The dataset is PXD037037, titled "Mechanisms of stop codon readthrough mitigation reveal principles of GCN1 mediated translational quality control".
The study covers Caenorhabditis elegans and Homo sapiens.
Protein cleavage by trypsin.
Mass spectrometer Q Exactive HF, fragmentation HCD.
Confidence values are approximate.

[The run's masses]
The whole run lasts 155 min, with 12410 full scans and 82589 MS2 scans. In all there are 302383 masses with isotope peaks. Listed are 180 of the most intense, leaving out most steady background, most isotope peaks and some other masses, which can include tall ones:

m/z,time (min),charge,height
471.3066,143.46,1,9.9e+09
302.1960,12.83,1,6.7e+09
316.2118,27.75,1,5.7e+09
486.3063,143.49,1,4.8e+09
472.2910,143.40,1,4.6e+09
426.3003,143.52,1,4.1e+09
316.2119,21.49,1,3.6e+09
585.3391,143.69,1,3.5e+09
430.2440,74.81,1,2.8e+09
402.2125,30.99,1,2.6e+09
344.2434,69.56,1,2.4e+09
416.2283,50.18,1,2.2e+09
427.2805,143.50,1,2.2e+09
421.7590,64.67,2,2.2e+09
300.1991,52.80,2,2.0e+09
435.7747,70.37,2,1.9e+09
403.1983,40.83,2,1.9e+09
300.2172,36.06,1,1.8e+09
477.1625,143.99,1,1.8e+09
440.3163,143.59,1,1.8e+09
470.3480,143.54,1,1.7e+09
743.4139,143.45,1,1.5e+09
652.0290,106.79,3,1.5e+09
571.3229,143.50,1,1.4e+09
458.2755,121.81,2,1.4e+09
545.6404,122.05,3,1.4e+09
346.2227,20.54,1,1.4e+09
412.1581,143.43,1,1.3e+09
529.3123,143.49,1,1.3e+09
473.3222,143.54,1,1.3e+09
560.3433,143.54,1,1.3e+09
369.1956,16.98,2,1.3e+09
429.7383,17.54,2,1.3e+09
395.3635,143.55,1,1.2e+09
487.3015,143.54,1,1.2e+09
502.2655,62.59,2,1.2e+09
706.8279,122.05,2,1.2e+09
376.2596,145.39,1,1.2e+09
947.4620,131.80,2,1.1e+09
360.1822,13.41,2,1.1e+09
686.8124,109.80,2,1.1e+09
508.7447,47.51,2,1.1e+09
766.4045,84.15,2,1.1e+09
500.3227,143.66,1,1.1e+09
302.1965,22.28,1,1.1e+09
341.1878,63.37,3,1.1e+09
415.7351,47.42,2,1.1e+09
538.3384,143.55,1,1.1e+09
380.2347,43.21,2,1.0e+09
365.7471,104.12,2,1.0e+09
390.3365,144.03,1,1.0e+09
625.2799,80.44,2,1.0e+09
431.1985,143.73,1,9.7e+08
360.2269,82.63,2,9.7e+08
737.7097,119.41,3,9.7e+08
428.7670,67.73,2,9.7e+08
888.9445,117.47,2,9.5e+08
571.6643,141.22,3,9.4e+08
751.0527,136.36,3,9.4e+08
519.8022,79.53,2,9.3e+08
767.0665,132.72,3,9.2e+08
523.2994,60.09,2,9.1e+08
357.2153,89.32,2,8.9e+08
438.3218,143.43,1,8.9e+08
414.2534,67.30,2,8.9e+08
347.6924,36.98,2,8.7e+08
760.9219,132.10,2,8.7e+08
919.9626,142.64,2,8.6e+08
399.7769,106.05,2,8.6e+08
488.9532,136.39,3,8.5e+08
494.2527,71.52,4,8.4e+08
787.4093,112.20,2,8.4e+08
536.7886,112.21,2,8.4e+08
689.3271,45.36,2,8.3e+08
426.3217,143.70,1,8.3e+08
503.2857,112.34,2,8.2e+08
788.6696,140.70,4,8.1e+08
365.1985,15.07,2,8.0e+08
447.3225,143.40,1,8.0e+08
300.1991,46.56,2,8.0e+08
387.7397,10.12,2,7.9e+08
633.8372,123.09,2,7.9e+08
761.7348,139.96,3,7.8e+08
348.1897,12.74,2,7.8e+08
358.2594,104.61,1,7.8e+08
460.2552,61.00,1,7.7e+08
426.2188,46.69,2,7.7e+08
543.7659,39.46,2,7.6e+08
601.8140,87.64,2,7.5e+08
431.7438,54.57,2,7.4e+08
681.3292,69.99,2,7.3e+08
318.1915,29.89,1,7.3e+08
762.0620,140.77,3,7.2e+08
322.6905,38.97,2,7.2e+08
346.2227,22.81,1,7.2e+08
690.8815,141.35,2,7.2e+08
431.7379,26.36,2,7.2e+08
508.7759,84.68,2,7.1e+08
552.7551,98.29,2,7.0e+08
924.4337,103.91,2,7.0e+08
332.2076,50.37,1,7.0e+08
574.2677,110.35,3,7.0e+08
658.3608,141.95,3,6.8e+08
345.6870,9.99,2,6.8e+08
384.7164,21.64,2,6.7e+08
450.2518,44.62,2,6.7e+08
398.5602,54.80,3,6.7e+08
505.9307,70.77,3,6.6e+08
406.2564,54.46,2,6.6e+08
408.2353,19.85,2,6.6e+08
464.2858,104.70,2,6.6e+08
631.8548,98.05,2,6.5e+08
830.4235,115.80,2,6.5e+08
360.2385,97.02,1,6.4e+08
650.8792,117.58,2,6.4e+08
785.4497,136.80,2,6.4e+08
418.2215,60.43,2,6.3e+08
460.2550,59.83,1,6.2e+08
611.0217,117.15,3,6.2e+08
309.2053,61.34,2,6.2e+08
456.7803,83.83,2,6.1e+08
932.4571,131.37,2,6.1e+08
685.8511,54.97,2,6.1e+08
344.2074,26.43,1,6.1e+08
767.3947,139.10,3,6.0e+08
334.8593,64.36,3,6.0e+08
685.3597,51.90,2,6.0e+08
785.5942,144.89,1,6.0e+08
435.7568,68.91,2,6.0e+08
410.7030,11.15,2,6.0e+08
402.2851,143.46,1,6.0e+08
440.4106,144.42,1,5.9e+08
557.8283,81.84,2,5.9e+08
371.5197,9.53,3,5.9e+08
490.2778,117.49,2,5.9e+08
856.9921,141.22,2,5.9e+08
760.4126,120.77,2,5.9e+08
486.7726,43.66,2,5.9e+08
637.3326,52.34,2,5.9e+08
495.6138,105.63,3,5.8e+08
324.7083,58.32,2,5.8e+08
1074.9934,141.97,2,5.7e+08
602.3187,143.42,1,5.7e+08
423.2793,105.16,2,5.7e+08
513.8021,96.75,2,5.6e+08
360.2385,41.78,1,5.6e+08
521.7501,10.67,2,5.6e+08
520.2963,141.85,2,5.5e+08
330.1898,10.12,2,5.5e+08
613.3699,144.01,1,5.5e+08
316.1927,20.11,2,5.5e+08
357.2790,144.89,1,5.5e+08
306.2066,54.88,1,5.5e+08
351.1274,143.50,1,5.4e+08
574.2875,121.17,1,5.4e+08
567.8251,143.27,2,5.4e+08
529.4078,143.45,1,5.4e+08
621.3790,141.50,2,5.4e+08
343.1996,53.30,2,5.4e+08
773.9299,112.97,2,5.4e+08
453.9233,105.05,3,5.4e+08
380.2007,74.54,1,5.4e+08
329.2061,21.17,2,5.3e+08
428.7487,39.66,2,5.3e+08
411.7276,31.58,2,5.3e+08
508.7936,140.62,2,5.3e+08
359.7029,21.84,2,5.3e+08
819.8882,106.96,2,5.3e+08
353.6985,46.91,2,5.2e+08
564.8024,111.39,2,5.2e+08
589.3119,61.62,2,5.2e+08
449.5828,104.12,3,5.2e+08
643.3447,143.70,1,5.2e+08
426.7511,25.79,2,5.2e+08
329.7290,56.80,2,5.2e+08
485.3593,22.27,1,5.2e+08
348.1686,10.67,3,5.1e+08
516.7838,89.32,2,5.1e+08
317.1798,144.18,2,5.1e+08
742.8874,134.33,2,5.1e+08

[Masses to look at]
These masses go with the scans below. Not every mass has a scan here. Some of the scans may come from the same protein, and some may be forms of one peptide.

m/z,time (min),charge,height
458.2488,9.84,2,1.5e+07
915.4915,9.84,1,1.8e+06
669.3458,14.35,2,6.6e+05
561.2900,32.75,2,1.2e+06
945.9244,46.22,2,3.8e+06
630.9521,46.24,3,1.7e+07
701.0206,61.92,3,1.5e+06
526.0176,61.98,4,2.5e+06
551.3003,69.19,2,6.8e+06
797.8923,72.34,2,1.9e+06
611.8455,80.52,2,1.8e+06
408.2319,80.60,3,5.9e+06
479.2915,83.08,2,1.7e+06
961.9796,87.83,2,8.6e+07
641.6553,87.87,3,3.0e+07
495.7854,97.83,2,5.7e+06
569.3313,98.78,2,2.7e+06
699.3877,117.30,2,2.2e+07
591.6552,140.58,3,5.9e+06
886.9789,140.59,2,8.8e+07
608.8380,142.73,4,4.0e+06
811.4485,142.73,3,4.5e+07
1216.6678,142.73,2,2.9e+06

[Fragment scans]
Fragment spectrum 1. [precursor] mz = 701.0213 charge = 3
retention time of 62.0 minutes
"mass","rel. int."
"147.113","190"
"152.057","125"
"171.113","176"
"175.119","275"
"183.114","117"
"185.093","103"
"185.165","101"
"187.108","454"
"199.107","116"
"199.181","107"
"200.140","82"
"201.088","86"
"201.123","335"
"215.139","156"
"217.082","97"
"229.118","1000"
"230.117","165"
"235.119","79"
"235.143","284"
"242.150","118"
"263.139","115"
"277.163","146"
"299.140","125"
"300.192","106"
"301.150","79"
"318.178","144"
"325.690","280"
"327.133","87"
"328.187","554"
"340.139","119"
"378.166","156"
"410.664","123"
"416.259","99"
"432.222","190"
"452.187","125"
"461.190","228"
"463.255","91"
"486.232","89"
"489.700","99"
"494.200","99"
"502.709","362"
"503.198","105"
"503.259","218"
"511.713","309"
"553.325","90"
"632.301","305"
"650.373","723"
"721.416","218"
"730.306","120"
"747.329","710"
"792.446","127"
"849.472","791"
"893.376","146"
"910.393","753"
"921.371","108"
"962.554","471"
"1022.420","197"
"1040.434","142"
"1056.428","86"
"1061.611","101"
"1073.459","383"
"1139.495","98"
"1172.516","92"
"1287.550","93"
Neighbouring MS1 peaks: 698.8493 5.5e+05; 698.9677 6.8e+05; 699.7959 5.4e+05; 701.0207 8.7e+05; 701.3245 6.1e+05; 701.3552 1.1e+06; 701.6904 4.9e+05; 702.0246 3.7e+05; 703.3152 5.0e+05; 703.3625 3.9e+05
Best hit: TPASHDDNTTVLGAAPHQIR
Est. probability: 0.99
Protein: Ubiquitin-like modifier-activating enzyme ATG7 (atg-7, G5EBK4)
Matched peaks: 171.113 [a2], 175.119 [y1], 199.107 [b2], 242.150 [a3], 277.163 [y4^2+], 325.690 [y5^2+], 410.664 [b8-18^2+], 416.259 [y3], 461.190 [b9-18^2+], 511.713 [b10-18^2+], 553.325 [y4], 650.373 [y5], 721.416 [y6], 792.446 [y7], 849.472 [y8], 921.371 [b9-18], 962.554 [y9], 1022.420 [b10-18], 1040.434 [b10], 1061.611 [y10], 1139.495 [b11]

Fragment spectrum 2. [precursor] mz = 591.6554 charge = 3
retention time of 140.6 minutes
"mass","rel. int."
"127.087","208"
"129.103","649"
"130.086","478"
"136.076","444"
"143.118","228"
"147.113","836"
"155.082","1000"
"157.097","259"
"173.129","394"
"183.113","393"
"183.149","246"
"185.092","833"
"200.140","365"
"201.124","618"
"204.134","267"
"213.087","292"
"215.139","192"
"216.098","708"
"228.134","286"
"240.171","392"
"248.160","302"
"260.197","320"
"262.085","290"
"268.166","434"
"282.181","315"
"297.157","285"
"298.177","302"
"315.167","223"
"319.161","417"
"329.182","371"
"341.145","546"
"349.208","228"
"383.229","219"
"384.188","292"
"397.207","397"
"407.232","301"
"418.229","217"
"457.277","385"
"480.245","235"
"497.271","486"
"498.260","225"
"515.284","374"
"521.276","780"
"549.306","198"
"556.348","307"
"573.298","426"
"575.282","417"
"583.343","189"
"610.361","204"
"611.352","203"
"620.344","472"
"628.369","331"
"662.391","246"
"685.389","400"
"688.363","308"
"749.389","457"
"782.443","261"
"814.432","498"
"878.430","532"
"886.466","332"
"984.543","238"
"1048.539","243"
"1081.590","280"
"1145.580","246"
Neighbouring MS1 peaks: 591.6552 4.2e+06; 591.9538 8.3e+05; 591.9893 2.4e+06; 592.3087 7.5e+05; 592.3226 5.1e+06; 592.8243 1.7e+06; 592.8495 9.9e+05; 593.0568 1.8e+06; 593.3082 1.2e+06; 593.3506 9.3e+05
Best hit: LSVTNIPGIEEVNM[Oxidation]IK
Est. probability: 0.99
Protein: Transcription factor BTF3 homolog (icd-1, Q18885)
Matched peaks: 129.103 [y1-18], 130.086 [y1-17], 147.113 [y1], 173.129 [a2], 183.113 [b2-18], 201.124 [b2], 260.197 [y2], 268.166 [internal IPG], 282.181 [b3-18], 297.157 [internal VTN-18], 315.167 [internal VTN], 329.182 [internal TNI], 383.229 [b4-18], 397.207 [internal PGIE], 407.232 [y3], 457.277 [y4-64], 497.271 [b5-18], 498.260 [b5-17], 515.284 [b5], 521.276 [y4], 556.348 [y5-64], 573.298 [y10^2+], 610.361 [b6-18], 620.344 [y5], 628.369 [b6], 685.389 [y6-64], 749.389 [y6], 782.443 [b8], 814.432 [y7-64], 878.430 [y7], 984.543 [y9-64], 1048.539 [y9], 1081.590 [y10-64], 1145.580 [y10]

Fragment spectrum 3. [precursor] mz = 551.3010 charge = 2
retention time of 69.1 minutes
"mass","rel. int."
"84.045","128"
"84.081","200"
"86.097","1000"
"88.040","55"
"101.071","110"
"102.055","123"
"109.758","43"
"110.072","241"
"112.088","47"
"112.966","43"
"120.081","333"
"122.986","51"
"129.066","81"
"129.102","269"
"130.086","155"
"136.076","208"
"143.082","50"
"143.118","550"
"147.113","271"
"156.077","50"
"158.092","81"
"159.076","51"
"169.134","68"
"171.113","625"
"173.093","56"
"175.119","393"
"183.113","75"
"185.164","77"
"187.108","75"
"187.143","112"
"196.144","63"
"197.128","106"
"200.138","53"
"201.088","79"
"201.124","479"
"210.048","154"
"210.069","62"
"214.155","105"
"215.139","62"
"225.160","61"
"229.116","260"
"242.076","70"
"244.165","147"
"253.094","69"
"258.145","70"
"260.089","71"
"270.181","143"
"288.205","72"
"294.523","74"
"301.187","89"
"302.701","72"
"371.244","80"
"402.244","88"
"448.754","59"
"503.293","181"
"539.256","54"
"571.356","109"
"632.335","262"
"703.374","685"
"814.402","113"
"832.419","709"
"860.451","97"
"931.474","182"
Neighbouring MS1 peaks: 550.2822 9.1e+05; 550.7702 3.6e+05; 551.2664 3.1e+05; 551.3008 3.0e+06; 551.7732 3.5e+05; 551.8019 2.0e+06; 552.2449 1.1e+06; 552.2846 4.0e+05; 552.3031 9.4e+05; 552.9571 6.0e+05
Best hit: GLVEAETNLR
Est. probability: 0.99
Protein: Probable prefoldin subunit 1 (pfd-1, Q17827)
Matched peaks: 84.045 [imm(E-18)], 86.097 [imm(L/I)], 102.055 [imm(E)], 112.088 [imm(R-17)], 143.118 [a2], 158.092 [y1-17], 171.113 [b2], 173.093 [internal EA-28], 175.119 [y1], 201.088 [internal EA], 201.124 [internal VE-28], 229.116 [internal VE], 270.181 [b3], 288.205 [y2], 402.244 [y3], 503.293 [y4], 632.335 [y5], 703.374 [y6], 814.402 [b8], 832.419 [y7], 931.474 [y8]

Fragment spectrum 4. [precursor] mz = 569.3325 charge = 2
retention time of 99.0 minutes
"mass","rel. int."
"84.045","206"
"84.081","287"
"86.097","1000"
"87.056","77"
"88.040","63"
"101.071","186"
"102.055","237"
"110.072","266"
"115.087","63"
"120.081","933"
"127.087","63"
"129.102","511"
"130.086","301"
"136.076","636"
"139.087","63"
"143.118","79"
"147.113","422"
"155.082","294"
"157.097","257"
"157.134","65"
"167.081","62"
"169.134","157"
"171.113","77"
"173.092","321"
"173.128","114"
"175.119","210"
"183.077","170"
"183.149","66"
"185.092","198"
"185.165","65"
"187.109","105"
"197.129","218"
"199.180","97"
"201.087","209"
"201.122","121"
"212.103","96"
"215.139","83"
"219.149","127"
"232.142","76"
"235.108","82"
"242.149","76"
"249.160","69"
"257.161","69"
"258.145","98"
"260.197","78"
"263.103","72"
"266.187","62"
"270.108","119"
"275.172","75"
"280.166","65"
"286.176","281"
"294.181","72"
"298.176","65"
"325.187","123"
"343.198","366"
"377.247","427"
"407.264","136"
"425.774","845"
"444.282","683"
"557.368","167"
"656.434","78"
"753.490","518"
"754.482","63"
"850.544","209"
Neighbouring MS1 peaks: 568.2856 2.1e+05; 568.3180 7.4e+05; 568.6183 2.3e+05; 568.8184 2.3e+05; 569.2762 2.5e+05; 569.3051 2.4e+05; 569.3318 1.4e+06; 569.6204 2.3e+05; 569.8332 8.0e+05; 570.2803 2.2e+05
Best hit: EASPPVIPSLK
Est. probability: 0.99
Protein: Rho-associated protein kinase let-502 (let-502, P92199)
Matched peaks: 84.045 [imm(E-18)], 84.081 [imm(K-17)], 86.097 [imm(L/I)], 102.055 [a1], 129.102 [y1-18], 130.086 [y1-17], 147.113 [y1], 157.097 [internal SP-28], 167.081 [internal SP-18], 169.134 [internal PV-28], 173.092 [a2], 173.128 [internal SL-28], 183.077 [b2-18], 185.092 [internal SP], 197.129 [internal PV], 201.087 [b2], 201.122 [internal SL], 260.197 [y2], 270.108 [b3-18], 280.166 [internal IPS-18], 294.181 [internal PPV], 298.176 [internal IPS], 377.247 [y7^2+], 407.264 [internal PPVI], 425.774 [y8^2+], 444.282 [y4], 557.368 [y5], 656.434 [y6], 753.490 [y7], 850.544 [y8]

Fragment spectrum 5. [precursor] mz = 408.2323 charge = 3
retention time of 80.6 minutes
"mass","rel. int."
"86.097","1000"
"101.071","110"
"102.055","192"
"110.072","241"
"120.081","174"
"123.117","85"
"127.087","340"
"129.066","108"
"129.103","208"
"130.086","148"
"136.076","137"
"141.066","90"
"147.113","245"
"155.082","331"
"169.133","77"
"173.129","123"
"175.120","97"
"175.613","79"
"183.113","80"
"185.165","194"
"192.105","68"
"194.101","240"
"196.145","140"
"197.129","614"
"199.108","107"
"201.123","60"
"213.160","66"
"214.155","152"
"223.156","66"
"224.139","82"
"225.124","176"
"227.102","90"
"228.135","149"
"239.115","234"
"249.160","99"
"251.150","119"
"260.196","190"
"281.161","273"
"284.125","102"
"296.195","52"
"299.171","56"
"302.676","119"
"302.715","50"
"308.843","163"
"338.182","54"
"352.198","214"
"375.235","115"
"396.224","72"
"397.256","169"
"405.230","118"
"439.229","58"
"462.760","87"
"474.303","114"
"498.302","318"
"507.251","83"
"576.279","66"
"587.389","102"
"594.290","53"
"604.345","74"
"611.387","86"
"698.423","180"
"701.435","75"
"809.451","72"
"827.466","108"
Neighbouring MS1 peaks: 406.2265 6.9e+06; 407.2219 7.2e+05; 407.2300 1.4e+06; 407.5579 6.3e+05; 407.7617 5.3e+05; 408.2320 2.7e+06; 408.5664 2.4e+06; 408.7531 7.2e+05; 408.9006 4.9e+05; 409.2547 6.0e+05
Best hit: QLGPESLTHLK
Est. probability: 0.99
Protein: Transcription factor BTF3 homolog (icd-1, Q18885)
Matched peaks: 86.097 [imm(L/I)], 101.071 [a1], 102.055 [imm(E)], 110.072 [imm(H)], 127.087 [internal GP-28], 129.103 [y1-18], 130.086 [y1-17], 147.113 [y1], 155.082 [internal GP], 173.129 [internal SL-28], 183.113 [internal SL-18], 199.108 [internal PE-28], 201.123 [internal SL], 214.155 [a2], 223.156 [internal HL-28], 224.139 [b2-18], 225.124 [b2-17], 227.102 [internal PE], 239.115 [internal TH], 251.150 [internal HL], 260.196 [y2], 281.161 [b3-18], 284.125 [internal GPE], 299.171 [b3], 308.843 [y8^3+], 352.198 [internal LTH], 396.224 [b4], 397.256 [y3], 405.230 [y7-18^2+], 439.229 [internal SLTH], 462.760 [y8^2+], 498.302 [y4], 507.251 [b5-18], 594.290 [b6-18], 611.387 [y5], 698.423 [y6], 809.451 [y7-18], 827.466 [y7]

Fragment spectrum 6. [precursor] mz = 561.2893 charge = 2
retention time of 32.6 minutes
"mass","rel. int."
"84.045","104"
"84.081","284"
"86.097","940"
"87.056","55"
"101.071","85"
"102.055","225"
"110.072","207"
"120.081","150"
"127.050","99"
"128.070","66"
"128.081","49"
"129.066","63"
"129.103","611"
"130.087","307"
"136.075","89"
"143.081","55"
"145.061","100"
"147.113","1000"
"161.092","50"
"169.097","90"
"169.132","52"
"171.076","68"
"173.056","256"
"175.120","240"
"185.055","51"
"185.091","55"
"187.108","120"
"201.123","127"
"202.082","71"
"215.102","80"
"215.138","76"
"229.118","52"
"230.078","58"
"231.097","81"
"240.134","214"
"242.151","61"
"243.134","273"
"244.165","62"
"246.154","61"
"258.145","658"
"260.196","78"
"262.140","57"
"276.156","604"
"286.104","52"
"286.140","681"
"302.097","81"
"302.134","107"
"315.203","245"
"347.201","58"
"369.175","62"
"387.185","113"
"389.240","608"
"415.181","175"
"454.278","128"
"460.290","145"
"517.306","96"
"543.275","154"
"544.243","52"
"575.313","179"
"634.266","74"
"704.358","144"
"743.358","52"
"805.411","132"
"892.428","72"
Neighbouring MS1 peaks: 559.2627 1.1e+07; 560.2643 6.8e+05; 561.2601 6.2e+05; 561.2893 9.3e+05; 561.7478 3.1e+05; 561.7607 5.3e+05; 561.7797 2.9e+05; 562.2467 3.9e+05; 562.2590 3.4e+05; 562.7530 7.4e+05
Best hit: no peptide assigned

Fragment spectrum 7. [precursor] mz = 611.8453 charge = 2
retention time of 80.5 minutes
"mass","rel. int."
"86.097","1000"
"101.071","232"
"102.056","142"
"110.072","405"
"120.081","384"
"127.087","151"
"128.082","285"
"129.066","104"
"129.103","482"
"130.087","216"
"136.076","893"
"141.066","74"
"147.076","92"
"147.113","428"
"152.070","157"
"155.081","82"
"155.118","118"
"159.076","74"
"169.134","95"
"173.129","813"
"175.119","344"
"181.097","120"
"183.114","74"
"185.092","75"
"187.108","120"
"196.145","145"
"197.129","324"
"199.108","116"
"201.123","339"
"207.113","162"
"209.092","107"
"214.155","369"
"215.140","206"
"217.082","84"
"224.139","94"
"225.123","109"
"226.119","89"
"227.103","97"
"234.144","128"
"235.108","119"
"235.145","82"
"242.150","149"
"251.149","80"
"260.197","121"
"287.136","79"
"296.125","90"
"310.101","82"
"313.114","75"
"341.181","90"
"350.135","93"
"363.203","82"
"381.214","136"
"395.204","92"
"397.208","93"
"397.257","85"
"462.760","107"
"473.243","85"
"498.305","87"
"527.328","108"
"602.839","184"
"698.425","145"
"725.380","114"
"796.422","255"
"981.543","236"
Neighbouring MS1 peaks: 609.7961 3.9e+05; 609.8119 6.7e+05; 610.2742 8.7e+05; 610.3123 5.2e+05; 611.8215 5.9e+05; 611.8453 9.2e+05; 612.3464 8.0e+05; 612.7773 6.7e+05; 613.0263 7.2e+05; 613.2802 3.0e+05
The same neutral mass as scan 5, at another charge and at about the same time. The peaks in common include that scan's y1, y2, y3, y4, y6 and y8^2+.
Best hit: QLGPESLTHLK
Est. probability: 0.99
Protein: Transcription factor BTF3 homolog (icd-1, Q18885)
Matched peaks: 86.097 [imm(L/I)], 101.071 [a1], 102.056 [imm(E)], 110.072 [imm(H)], 129.103 [y1-18], 130.087 [y1-17], 147.113 [y1], 214.155 [a2], 224.139 [b2-18], 225.123 [b2-17], 242.150 [b2], 260.197 [y2], 397.208 [internal LGPE], 397.257 [y3], 462.760 [y8^2+], 473.243 [b9-18^2+], 498.305 [y4], 602.839 [precursor-18^2+], 698.425 [y6], 725.380 [b7], 981.543 [y9]

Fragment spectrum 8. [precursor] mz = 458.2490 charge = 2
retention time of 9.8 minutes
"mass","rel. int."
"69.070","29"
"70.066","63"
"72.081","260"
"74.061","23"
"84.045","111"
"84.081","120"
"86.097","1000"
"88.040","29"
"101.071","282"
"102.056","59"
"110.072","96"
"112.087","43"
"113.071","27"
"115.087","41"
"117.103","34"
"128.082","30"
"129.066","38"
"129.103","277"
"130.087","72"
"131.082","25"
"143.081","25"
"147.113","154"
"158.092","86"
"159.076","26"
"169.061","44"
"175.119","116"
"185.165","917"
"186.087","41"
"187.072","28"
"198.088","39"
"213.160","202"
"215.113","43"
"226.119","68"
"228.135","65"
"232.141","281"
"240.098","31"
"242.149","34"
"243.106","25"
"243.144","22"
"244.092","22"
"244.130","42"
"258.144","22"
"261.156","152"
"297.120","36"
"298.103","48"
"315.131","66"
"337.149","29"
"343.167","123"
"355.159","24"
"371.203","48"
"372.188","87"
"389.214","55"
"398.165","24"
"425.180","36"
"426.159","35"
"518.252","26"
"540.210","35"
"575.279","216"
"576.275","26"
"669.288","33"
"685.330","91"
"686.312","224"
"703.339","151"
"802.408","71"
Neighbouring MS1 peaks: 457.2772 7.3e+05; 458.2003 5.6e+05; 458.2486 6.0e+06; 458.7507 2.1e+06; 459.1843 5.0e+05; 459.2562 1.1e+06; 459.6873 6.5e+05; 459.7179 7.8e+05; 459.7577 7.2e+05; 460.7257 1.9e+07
Best hit: IVQGEQNK
Est. probability: 0.99
Protein: Probable prefoldin subunit 1 (pfd-1, Q17827)
Matched peaks: 72.081 [imm(V)], 84.045 [imm(E-18)], 84.081 [imm(K-17)], 86.097 [imm(L/I)], 101.071 [imm(Q)], 102.056 [imm(E)], 129.103 [y1-18], 130.087 [y1-17], 147.113 [y1], 158.092 [internal QG-28], 159.076 [internal GE-28], 169.061 [internal GE-18], 185.165 [a2], 186.087 [internal QG], 187.072 [internal GE], 213.160 [b2], 228.135 [internal VQ], 243.144 [y2-18], 244.130 [y2-17], 261.156 [y2], 297.120 [internal QGE-18], 315.131 [internal QGE], 343.167 [y6-18^2+], 371.203 [y3-18], 372.188 [y3-17], 389.214 [y3], 518.252 [y4], 575.279 [y5], 685.330 [y6-18], 686.312 [y6-17], 703.339 [y6], 802.408 [y7]

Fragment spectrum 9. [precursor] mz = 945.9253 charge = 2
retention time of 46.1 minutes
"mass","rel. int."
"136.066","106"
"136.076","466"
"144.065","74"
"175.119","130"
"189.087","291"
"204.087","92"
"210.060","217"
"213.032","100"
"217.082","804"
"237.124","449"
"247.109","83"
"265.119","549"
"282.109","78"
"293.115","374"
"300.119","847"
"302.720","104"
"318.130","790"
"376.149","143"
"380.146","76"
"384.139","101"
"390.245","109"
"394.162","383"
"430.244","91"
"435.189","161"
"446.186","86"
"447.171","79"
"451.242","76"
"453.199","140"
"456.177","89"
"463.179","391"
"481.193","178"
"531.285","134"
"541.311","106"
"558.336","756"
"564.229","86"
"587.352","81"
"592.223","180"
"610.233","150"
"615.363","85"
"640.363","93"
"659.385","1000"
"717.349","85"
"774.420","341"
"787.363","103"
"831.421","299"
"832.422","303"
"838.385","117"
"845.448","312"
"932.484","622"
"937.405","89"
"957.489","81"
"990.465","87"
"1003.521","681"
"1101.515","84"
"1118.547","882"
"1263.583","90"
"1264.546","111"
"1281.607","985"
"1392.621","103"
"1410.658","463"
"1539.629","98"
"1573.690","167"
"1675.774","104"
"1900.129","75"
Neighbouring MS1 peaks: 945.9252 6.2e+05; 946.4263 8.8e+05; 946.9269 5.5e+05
Best hit: SETYEYDASADTPASRK
Est. probability: 0.99
Protein: Nop domain-containing protein (nol-58, O45012)
Matched peaks: 136.076 [imm(Y)], 189.087 [a2], 217.082 [b2], 237.124 [internal TY-28], 247.109 [internal TY-18], 265.119 [internal TY], 293.115 [internal YE], 300.119 [b3-18], 318.130 [b3], 376.149 [internal ETY-18], 390.245 [y3], 394.162 [internal ETY], 453.199 [a4], 456.177 [internal YEY], 463.179 [b4-18], 481.193 [b4], 541.311 [y5-17], 558.336 [y5], 592.223 [b5-18], 610.233 [b5], 659.385 [y6], 774.420 [y7], 787.363 [y14^2+], 845.448 [y8], 932.484 [y9], 937.405 [precursor-17^2+], 1003.521 [y10], 1101.515 [y11-17], 1118.547 [y11], 1263.583 [y12-18], 1281.607 [y12], 1392.621 [y13-18], 1410.658 [y13]

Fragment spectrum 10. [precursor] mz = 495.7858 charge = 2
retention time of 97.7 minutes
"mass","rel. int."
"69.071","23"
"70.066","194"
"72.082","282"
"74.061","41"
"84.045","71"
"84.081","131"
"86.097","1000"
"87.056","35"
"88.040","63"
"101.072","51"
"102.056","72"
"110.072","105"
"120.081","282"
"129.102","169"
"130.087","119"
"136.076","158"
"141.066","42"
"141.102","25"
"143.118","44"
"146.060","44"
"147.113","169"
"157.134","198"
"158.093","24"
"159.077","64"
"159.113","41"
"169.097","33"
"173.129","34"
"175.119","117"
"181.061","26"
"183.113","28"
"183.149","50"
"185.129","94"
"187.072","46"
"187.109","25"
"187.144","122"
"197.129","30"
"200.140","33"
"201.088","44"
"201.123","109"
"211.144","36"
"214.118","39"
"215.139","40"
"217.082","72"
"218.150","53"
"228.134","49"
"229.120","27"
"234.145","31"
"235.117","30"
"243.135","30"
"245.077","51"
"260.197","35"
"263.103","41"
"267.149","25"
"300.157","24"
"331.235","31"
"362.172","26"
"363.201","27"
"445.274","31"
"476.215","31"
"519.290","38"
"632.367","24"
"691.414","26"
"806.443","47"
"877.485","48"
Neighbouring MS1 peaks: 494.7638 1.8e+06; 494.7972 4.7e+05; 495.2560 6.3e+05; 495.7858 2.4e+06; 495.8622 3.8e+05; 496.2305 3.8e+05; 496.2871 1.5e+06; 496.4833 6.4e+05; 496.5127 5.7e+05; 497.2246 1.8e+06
Best hit: IADFVNIAK
Est. probability: 0.99
Protein: Alpha,alpha-trehalose-phosphate synthase [UDP-forming] 1 (tps-1, Q7YZT6)
Matched peaks: 72.082 [imm(V)], 84.081 [imm(K-17)], 86.097 [imm(L/I)], 87.056 [imm(N)], 88.040 [imm(D)], 120.081 [imm(F)], 129.102 [y1-18], 130.087 [y1-17], 147.113 [y1], 157.134 [a2], 159.077 [internal AD-28], 185.129 [b2], 187.072 [internal AD], 200.140 [y2-18], 201.123 [y2-17], 214.118 [internal VN], 218.150 [y2], 228.134 [internal NI], 263.103 [internal DF], 300.157 [b3], 331.235 [y3], 362.172 [internal DFV], 445.274 [y4], 476.215 [internal DFVN], 691.414 [y6], 806.443 [y7], 877.485 [y8]

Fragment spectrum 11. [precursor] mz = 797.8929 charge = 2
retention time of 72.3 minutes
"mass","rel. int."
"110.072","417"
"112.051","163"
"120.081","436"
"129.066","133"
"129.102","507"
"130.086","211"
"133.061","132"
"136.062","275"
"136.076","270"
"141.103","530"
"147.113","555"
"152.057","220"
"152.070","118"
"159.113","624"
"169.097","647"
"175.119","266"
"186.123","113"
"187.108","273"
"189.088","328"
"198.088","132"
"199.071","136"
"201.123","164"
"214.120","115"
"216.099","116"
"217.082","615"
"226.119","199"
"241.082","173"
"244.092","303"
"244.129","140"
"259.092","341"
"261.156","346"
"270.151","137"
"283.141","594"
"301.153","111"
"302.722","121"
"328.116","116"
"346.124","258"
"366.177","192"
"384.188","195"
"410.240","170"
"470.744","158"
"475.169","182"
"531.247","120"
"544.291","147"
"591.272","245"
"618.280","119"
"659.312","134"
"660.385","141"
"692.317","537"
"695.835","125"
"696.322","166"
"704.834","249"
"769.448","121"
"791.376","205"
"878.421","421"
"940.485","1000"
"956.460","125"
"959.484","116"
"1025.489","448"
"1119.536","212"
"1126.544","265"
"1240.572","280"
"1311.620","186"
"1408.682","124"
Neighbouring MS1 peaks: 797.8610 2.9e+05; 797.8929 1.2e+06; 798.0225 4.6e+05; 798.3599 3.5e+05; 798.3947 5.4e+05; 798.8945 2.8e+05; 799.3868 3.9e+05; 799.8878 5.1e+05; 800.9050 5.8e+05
Best hit: SVPANTFSVTGSADNK
Est. probability: 0.99
Protein: Transcription factor BTF3 homolog (icd-1, Q18885)
Matched peaks: 120.081 [imm(F)], 129.102 [y1-18], 130.086 [y1-17], 147.113 [y1], 159.113 [a2], 169.097 [b2-18], 187.108 [b2], 198.088 [internal GSA-18], 216.099 [internal GSA], 244.129 [y2-17], 261.156 [y2], 283.141 [internal PAN], 384.188 [internal PANT], 591.272 [y6], 692.317 [y7], 695.835 [y14-18^2+], 696.322 [y14-17^2+], 704.834 [y14^2+], 878.421 [y9], 1025.489 [y10], 1126.544 [y11], 1240.572 [y12], 1311.620 [y13], 1408.682 [y14]

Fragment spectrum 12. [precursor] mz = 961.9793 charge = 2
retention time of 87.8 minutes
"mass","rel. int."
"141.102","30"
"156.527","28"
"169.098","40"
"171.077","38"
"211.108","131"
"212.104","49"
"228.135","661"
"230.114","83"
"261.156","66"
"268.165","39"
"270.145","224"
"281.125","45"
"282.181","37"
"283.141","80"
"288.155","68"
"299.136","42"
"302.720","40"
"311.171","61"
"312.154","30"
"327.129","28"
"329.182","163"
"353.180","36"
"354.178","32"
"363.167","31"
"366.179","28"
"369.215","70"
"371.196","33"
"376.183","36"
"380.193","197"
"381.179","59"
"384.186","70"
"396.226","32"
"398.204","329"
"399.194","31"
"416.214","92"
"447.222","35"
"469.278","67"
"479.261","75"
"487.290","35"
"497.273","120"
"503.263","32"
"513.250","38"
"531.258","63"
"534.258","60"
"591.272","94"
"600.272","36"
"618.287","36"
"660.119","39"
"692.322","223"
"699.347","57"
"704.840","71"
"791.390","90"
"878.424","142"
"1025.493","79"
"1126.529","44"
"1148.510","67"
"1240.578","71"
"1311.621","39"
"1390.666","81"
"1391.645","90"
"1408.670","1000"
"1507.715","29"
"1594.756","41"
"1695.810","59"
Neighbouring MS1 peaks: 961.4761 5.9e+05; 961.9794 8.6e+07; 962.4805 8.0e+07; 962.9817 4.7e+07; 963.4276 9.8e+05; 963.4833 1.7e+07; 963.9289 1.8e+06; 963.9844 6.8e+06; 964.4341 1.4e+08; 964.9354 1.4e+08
Against scan 11, this peptide measures about 328.17 Da heavier. Shared peaks include that scan's y7, y9, y10, y11, y12, y13, y14 and y14^2+.
Best hit: VQTSVPANTFSVTGSADNK
Est. probability: 0.99
Protein: Transcription factor BTF3 homolog (icd-1, Q18885)
Matched peaks: 141.102 [internal PA-28], 169.098 [internal PA], 211.108 [b2-17], 212.104 [internal QT-18], 228.135 [b2], 230.114 [internal QT], 261.156 [y2], 268.165 [internal VPA], 270.145 [internal TSV-18], 283.141 [internal PAN], 288.155 [internal TSV], 311.171 [b3-18], 312.154 [b3-17], 329.182 [b3], 363.167 [internal NTF], 376.183 [y3], 384.186 [internal PANT], 398.204 [b4-18], 416.214 [b4], 447.222 [y4], 497.273 [b5-18], 513.250 [y10^2+], 531.258 [internal PANTF], 534.258 [y5], 591.272 [y6], 618.287 [internal PANTFS], 692.322 [y7], 704.840 [y14^2+], 791.390 [y8], 878.424 [y9], 1025.493 [y10], 1126.529 [y11], 1240.578 [y12], 1311.621 [y13], 1390.666 [y14-18], 1391.645 [y14-17], 1408.670 [y14], 1594.756 [y16], 1695.810 [y17]

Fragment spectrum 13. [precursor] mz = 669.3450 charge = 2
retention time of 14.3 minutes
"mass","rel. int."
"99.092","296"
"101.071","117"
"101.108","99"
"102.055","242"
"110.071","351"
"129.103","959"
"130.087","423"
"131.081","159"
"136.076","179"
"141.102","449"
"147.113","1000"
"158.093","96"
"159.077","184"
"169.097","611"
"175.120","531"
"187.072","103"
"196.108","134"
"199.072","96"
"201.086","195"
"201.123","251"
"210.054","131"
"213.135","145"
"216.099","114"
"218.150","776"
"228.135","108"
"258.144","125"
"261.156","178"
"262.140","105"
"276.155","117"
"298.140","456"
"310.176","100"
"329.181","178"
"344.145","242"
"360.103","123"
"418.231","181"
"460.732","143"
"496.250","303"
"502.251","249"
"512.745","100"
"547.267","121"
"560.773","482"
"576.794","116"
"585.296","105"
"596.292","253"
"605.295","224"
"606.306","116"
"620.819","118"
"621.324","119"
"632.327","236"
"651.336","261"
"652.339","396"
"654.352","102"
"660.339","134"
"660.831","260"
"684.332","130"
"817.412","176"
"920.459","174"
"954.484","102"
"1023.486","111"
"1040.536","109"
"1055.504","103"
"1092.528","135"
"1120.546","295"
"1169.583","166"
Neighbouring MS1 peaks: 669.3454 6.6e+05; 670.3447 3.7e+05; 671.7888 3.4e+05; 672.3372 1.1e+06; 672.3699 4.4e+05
Best hit: PAEISRHEAEAK
Est. probability: 0.99
Protein: Probable prefoldin subunit 1 (pfd-1, Q17827)
Matched peaks: 101.108 [imm(K)], 102.055 [imm(E)], 110.071 [imm(H)], 129.103 [y1-18], 130.087 [y1-17], 141.102 [a2], 147.113 [y1], 169.097 [b2], 201.086 [internal AE], 201.123 [y2-17], 218.150 [y2], 298.140 [b3], 329.181 [y3-18], 418.231 [y4], 460.732 [b8^2+], 496.250 [b9^2+], 547.267 [y5], 560.773 [b10^2+], 585.296 [y10^2+], 596.292 [b11^2+], 620.819 [y11^2+], 621.324 [y11^2+ isotope], 654.352 [b6], 660.339 [precursor-18^2+], 660.831 [precursor-17^2+], 684.332 [y6], 920.459 [b8], 1120.546 [b10], 1169.583 [y10]

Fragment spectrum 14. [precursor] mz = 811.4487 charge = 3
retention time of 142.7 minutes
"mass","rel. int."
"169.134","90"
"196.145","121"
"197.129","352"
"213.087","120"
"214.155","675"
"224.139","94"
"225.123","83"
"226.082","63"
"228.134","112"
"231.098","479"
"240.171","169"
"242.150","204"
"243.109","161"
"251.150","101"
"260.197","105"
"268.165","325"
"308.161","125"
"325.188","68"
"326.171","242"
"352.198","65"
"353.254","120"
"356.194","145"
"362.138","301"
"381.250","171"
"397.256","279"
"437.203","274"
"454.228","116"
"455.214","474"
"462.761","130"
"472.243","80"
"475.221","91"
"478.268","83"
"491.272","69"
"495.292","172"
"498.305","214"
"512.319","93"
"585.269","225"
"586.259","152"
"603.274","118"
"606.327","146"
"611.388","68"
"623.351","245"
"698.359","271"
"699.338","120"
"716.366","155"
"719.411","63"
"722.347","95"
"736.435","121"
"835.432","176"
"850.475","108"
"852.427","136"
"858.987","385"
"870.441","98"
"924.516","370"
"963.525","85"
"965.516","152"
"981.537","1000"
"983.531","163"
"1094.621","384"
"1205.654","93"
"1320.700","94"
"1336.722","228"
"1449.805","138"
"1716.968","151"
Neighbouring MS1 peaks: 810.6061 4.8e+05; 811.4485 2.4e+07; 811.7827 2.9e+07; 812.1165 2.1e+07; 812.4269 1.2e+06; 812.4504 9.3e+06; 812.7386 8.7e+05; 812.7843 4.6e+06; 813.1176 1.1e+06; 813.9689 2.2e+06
Relative to scan 7, this peptide measures about 1209.65 Da heavier. Shared peaks include scan 7's b2, y2, y3, y4, y8^2+ and y9.
Best hit: QITEMLPGILNQLGPESLTHLK
Est. probability: 0.99
Protein: Transcription factor BTF3 homolog (icd-1, Q18885)
Matched peaks: 213.087 [internal TE-18], 214.155 [a2], 224.139 [b2-18], 225.123 [b2-17], 228.134 [internal LN], 231.098 [internal TE], 242.150 [b2], 243.109 [internal NQ], 251.150 [internal HL], 260.197 [y2], 268.165 [internal LPG], 325.188 [b3-18], 326.171 [b3-17], 352.198 [internal LTH], 356.194 [internal LNQ], 362.138 [internal TEM], 381.250 [internal LPGI], 397.256 [y3], 454.228 [b4-18], 455.214 [b4-17], 462.761 [y8^2+], 472.243 [b4], 475.221 [internal ITEM], 491.272 [y9^2+], 495.292 [internal PGILN], 498.305 [y4], 585.269 [b5-18], 586.259 [b5-17], 611.388 [y5], 623.351 [internal PGILNQ], 698.359 [b6-18], 699.338 [b6-17], 716.366 [b6], 850.475 [y16-17^2+], 852.427 [b8-18], 858.987 [y16^2+], 870.441 [b8], 924.516 [y8], 963.525 [y9-18], 965.516 [b9-18], 981.537 [y9], 983.531 [b9], 1094.621 [y10], 1205.654 [y11-17], 1320.700 [b12-18], 1336.722 [y12], 1449.805 [y13], 1716.968 [y16]

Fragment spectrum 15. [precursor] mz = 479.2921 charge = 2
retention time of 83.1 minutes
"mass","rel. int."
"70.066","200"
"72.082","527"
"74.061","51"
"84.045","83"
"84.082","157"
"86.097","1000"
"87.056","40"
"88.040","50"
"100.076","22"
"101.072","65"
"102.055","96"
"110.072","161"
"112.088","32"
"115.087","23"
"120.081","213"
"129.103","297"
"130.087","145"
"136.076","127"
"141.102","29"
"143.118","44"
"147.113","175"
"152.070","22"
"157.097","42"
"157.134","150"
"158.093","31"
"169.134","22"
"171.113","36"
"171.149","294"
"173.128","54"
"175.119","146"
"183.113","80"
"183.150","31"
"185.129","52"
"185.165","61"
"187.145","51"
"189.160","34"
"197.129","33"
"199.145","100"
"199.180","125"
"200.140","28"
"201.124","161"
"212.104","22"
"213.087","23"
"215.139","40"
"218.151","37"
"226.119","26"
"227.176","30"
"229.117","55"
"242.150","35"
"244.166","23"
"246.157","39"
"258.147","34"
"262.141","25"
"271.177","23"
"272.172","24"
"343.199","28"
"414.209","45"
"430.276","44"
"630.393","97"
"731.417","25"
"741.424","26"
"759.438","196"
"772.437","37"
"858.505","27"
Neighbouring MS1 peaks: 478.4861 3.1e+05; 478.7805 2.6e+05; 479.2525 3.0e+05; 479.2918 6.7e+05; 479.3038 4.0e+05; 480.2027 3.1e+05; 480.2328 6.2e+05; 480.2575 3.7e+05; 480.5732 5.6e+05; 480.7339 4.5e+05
Best hit: VVESLAALR
Est. probability: 0.99
Protein: Rho-associated protein kinase let-502 (let-502, P92199)
Matched peaks: 72.082 [imm(V)], 84.045 [imm(E-18)], 86.097 [imm(L/I)], 102.055 [imm(E)], 112.088 [imm(R-17)], 157.134 [internal LA-28], 158.093 [y1-17], 171.149 [a2], 173.128 [internal SL-28], 175.119 [y1], 183.113 [internal SL-18], 185.129 [internal LA], 199.145 [b2], 201.124 [internal SL], 229.117 [internal VE], 271.177 [y2-17], 343.199 [internal SLAA], 430.276 [y4], 630.393 [y6], 741.424 [y7-18], 759.438 [y7], 858.505 [y8]

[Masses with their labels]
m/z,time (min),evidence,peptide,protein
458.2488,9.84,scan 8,IVQGEQNK,pfd-1
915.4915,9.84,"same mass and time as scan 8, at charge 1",IVQGEQNK,pfd-1
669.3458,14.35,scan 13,PAEISRHEAEAK,pfd-1
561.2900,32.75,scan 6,not assigned,-
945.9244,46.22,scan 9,SETYEYDASADTPASRK,nol-58
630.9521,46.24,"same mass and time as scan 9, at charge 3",SETYEYDASADTPASRK,nol-58
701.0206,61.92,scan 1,TPASHDDNTTVLGAAPHQIR,atg-7
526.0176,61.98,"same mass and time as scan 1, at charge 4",TPASHDDNTTVLGAAPHQIR,atg-7
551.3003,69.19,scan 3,GLVEAETNLR,pfd-1
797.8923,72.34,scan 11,SVPANTFSVTGSADNK,icd-1
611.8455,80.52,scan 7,QLGPESLTHLK,icd-1
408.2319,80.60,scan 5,QLGPESLTHLK,icd-1
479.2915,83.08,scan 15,VVESLAALR,let-502
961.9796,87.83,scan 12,VQTSVPANTFSVTGSADNK,icd-1
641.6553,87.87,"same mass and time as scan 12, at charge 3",VQTSVPANTFSVTGSADNK,icd-1
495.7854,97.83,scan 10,IADFVNIAK,tps-1
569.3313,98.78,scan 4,EASPPVIPSLK,let-502
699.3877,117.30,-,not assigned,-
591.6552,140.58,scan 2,LSVTNIPGIEEVNM[Oxidation]IK,icd-1
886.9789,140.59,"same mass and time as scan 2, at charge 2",LSVTNIPGIEEVNM[Oxidation]IK,icd-1
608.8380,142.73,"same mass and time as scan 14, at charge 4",QITEMLPGILNQLGPESLTHLK,icd-1
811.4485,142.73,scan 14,QITEMLPGILNQLGPESLTHLK,icd-1
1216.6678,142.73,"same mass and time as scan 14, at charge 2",QITEMLPGILNQLGPESLTHLK,icd-1

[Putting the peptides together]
- Scans 2, 5, 7, 11, 12 and 14: 5 peptides of Transcription factor BTF3 homolog (icd-1, Q18885). These scans cover residues 53-68 and 81-121 of its 161 residues.
- Scans 3, 8 and 13: 3 peptides of Probable prefoldin subunit 1 (pfd-1, Q17827). These scans cover residues 24-31, 71-82 and 101-110 of its 117 residues.
- Scans 4 and 15: 2 peptides of Rho-associated protein kinase let-502 (let-502, P92199). These scans cover residues 54-62 and 342-352 of its 1173 residues.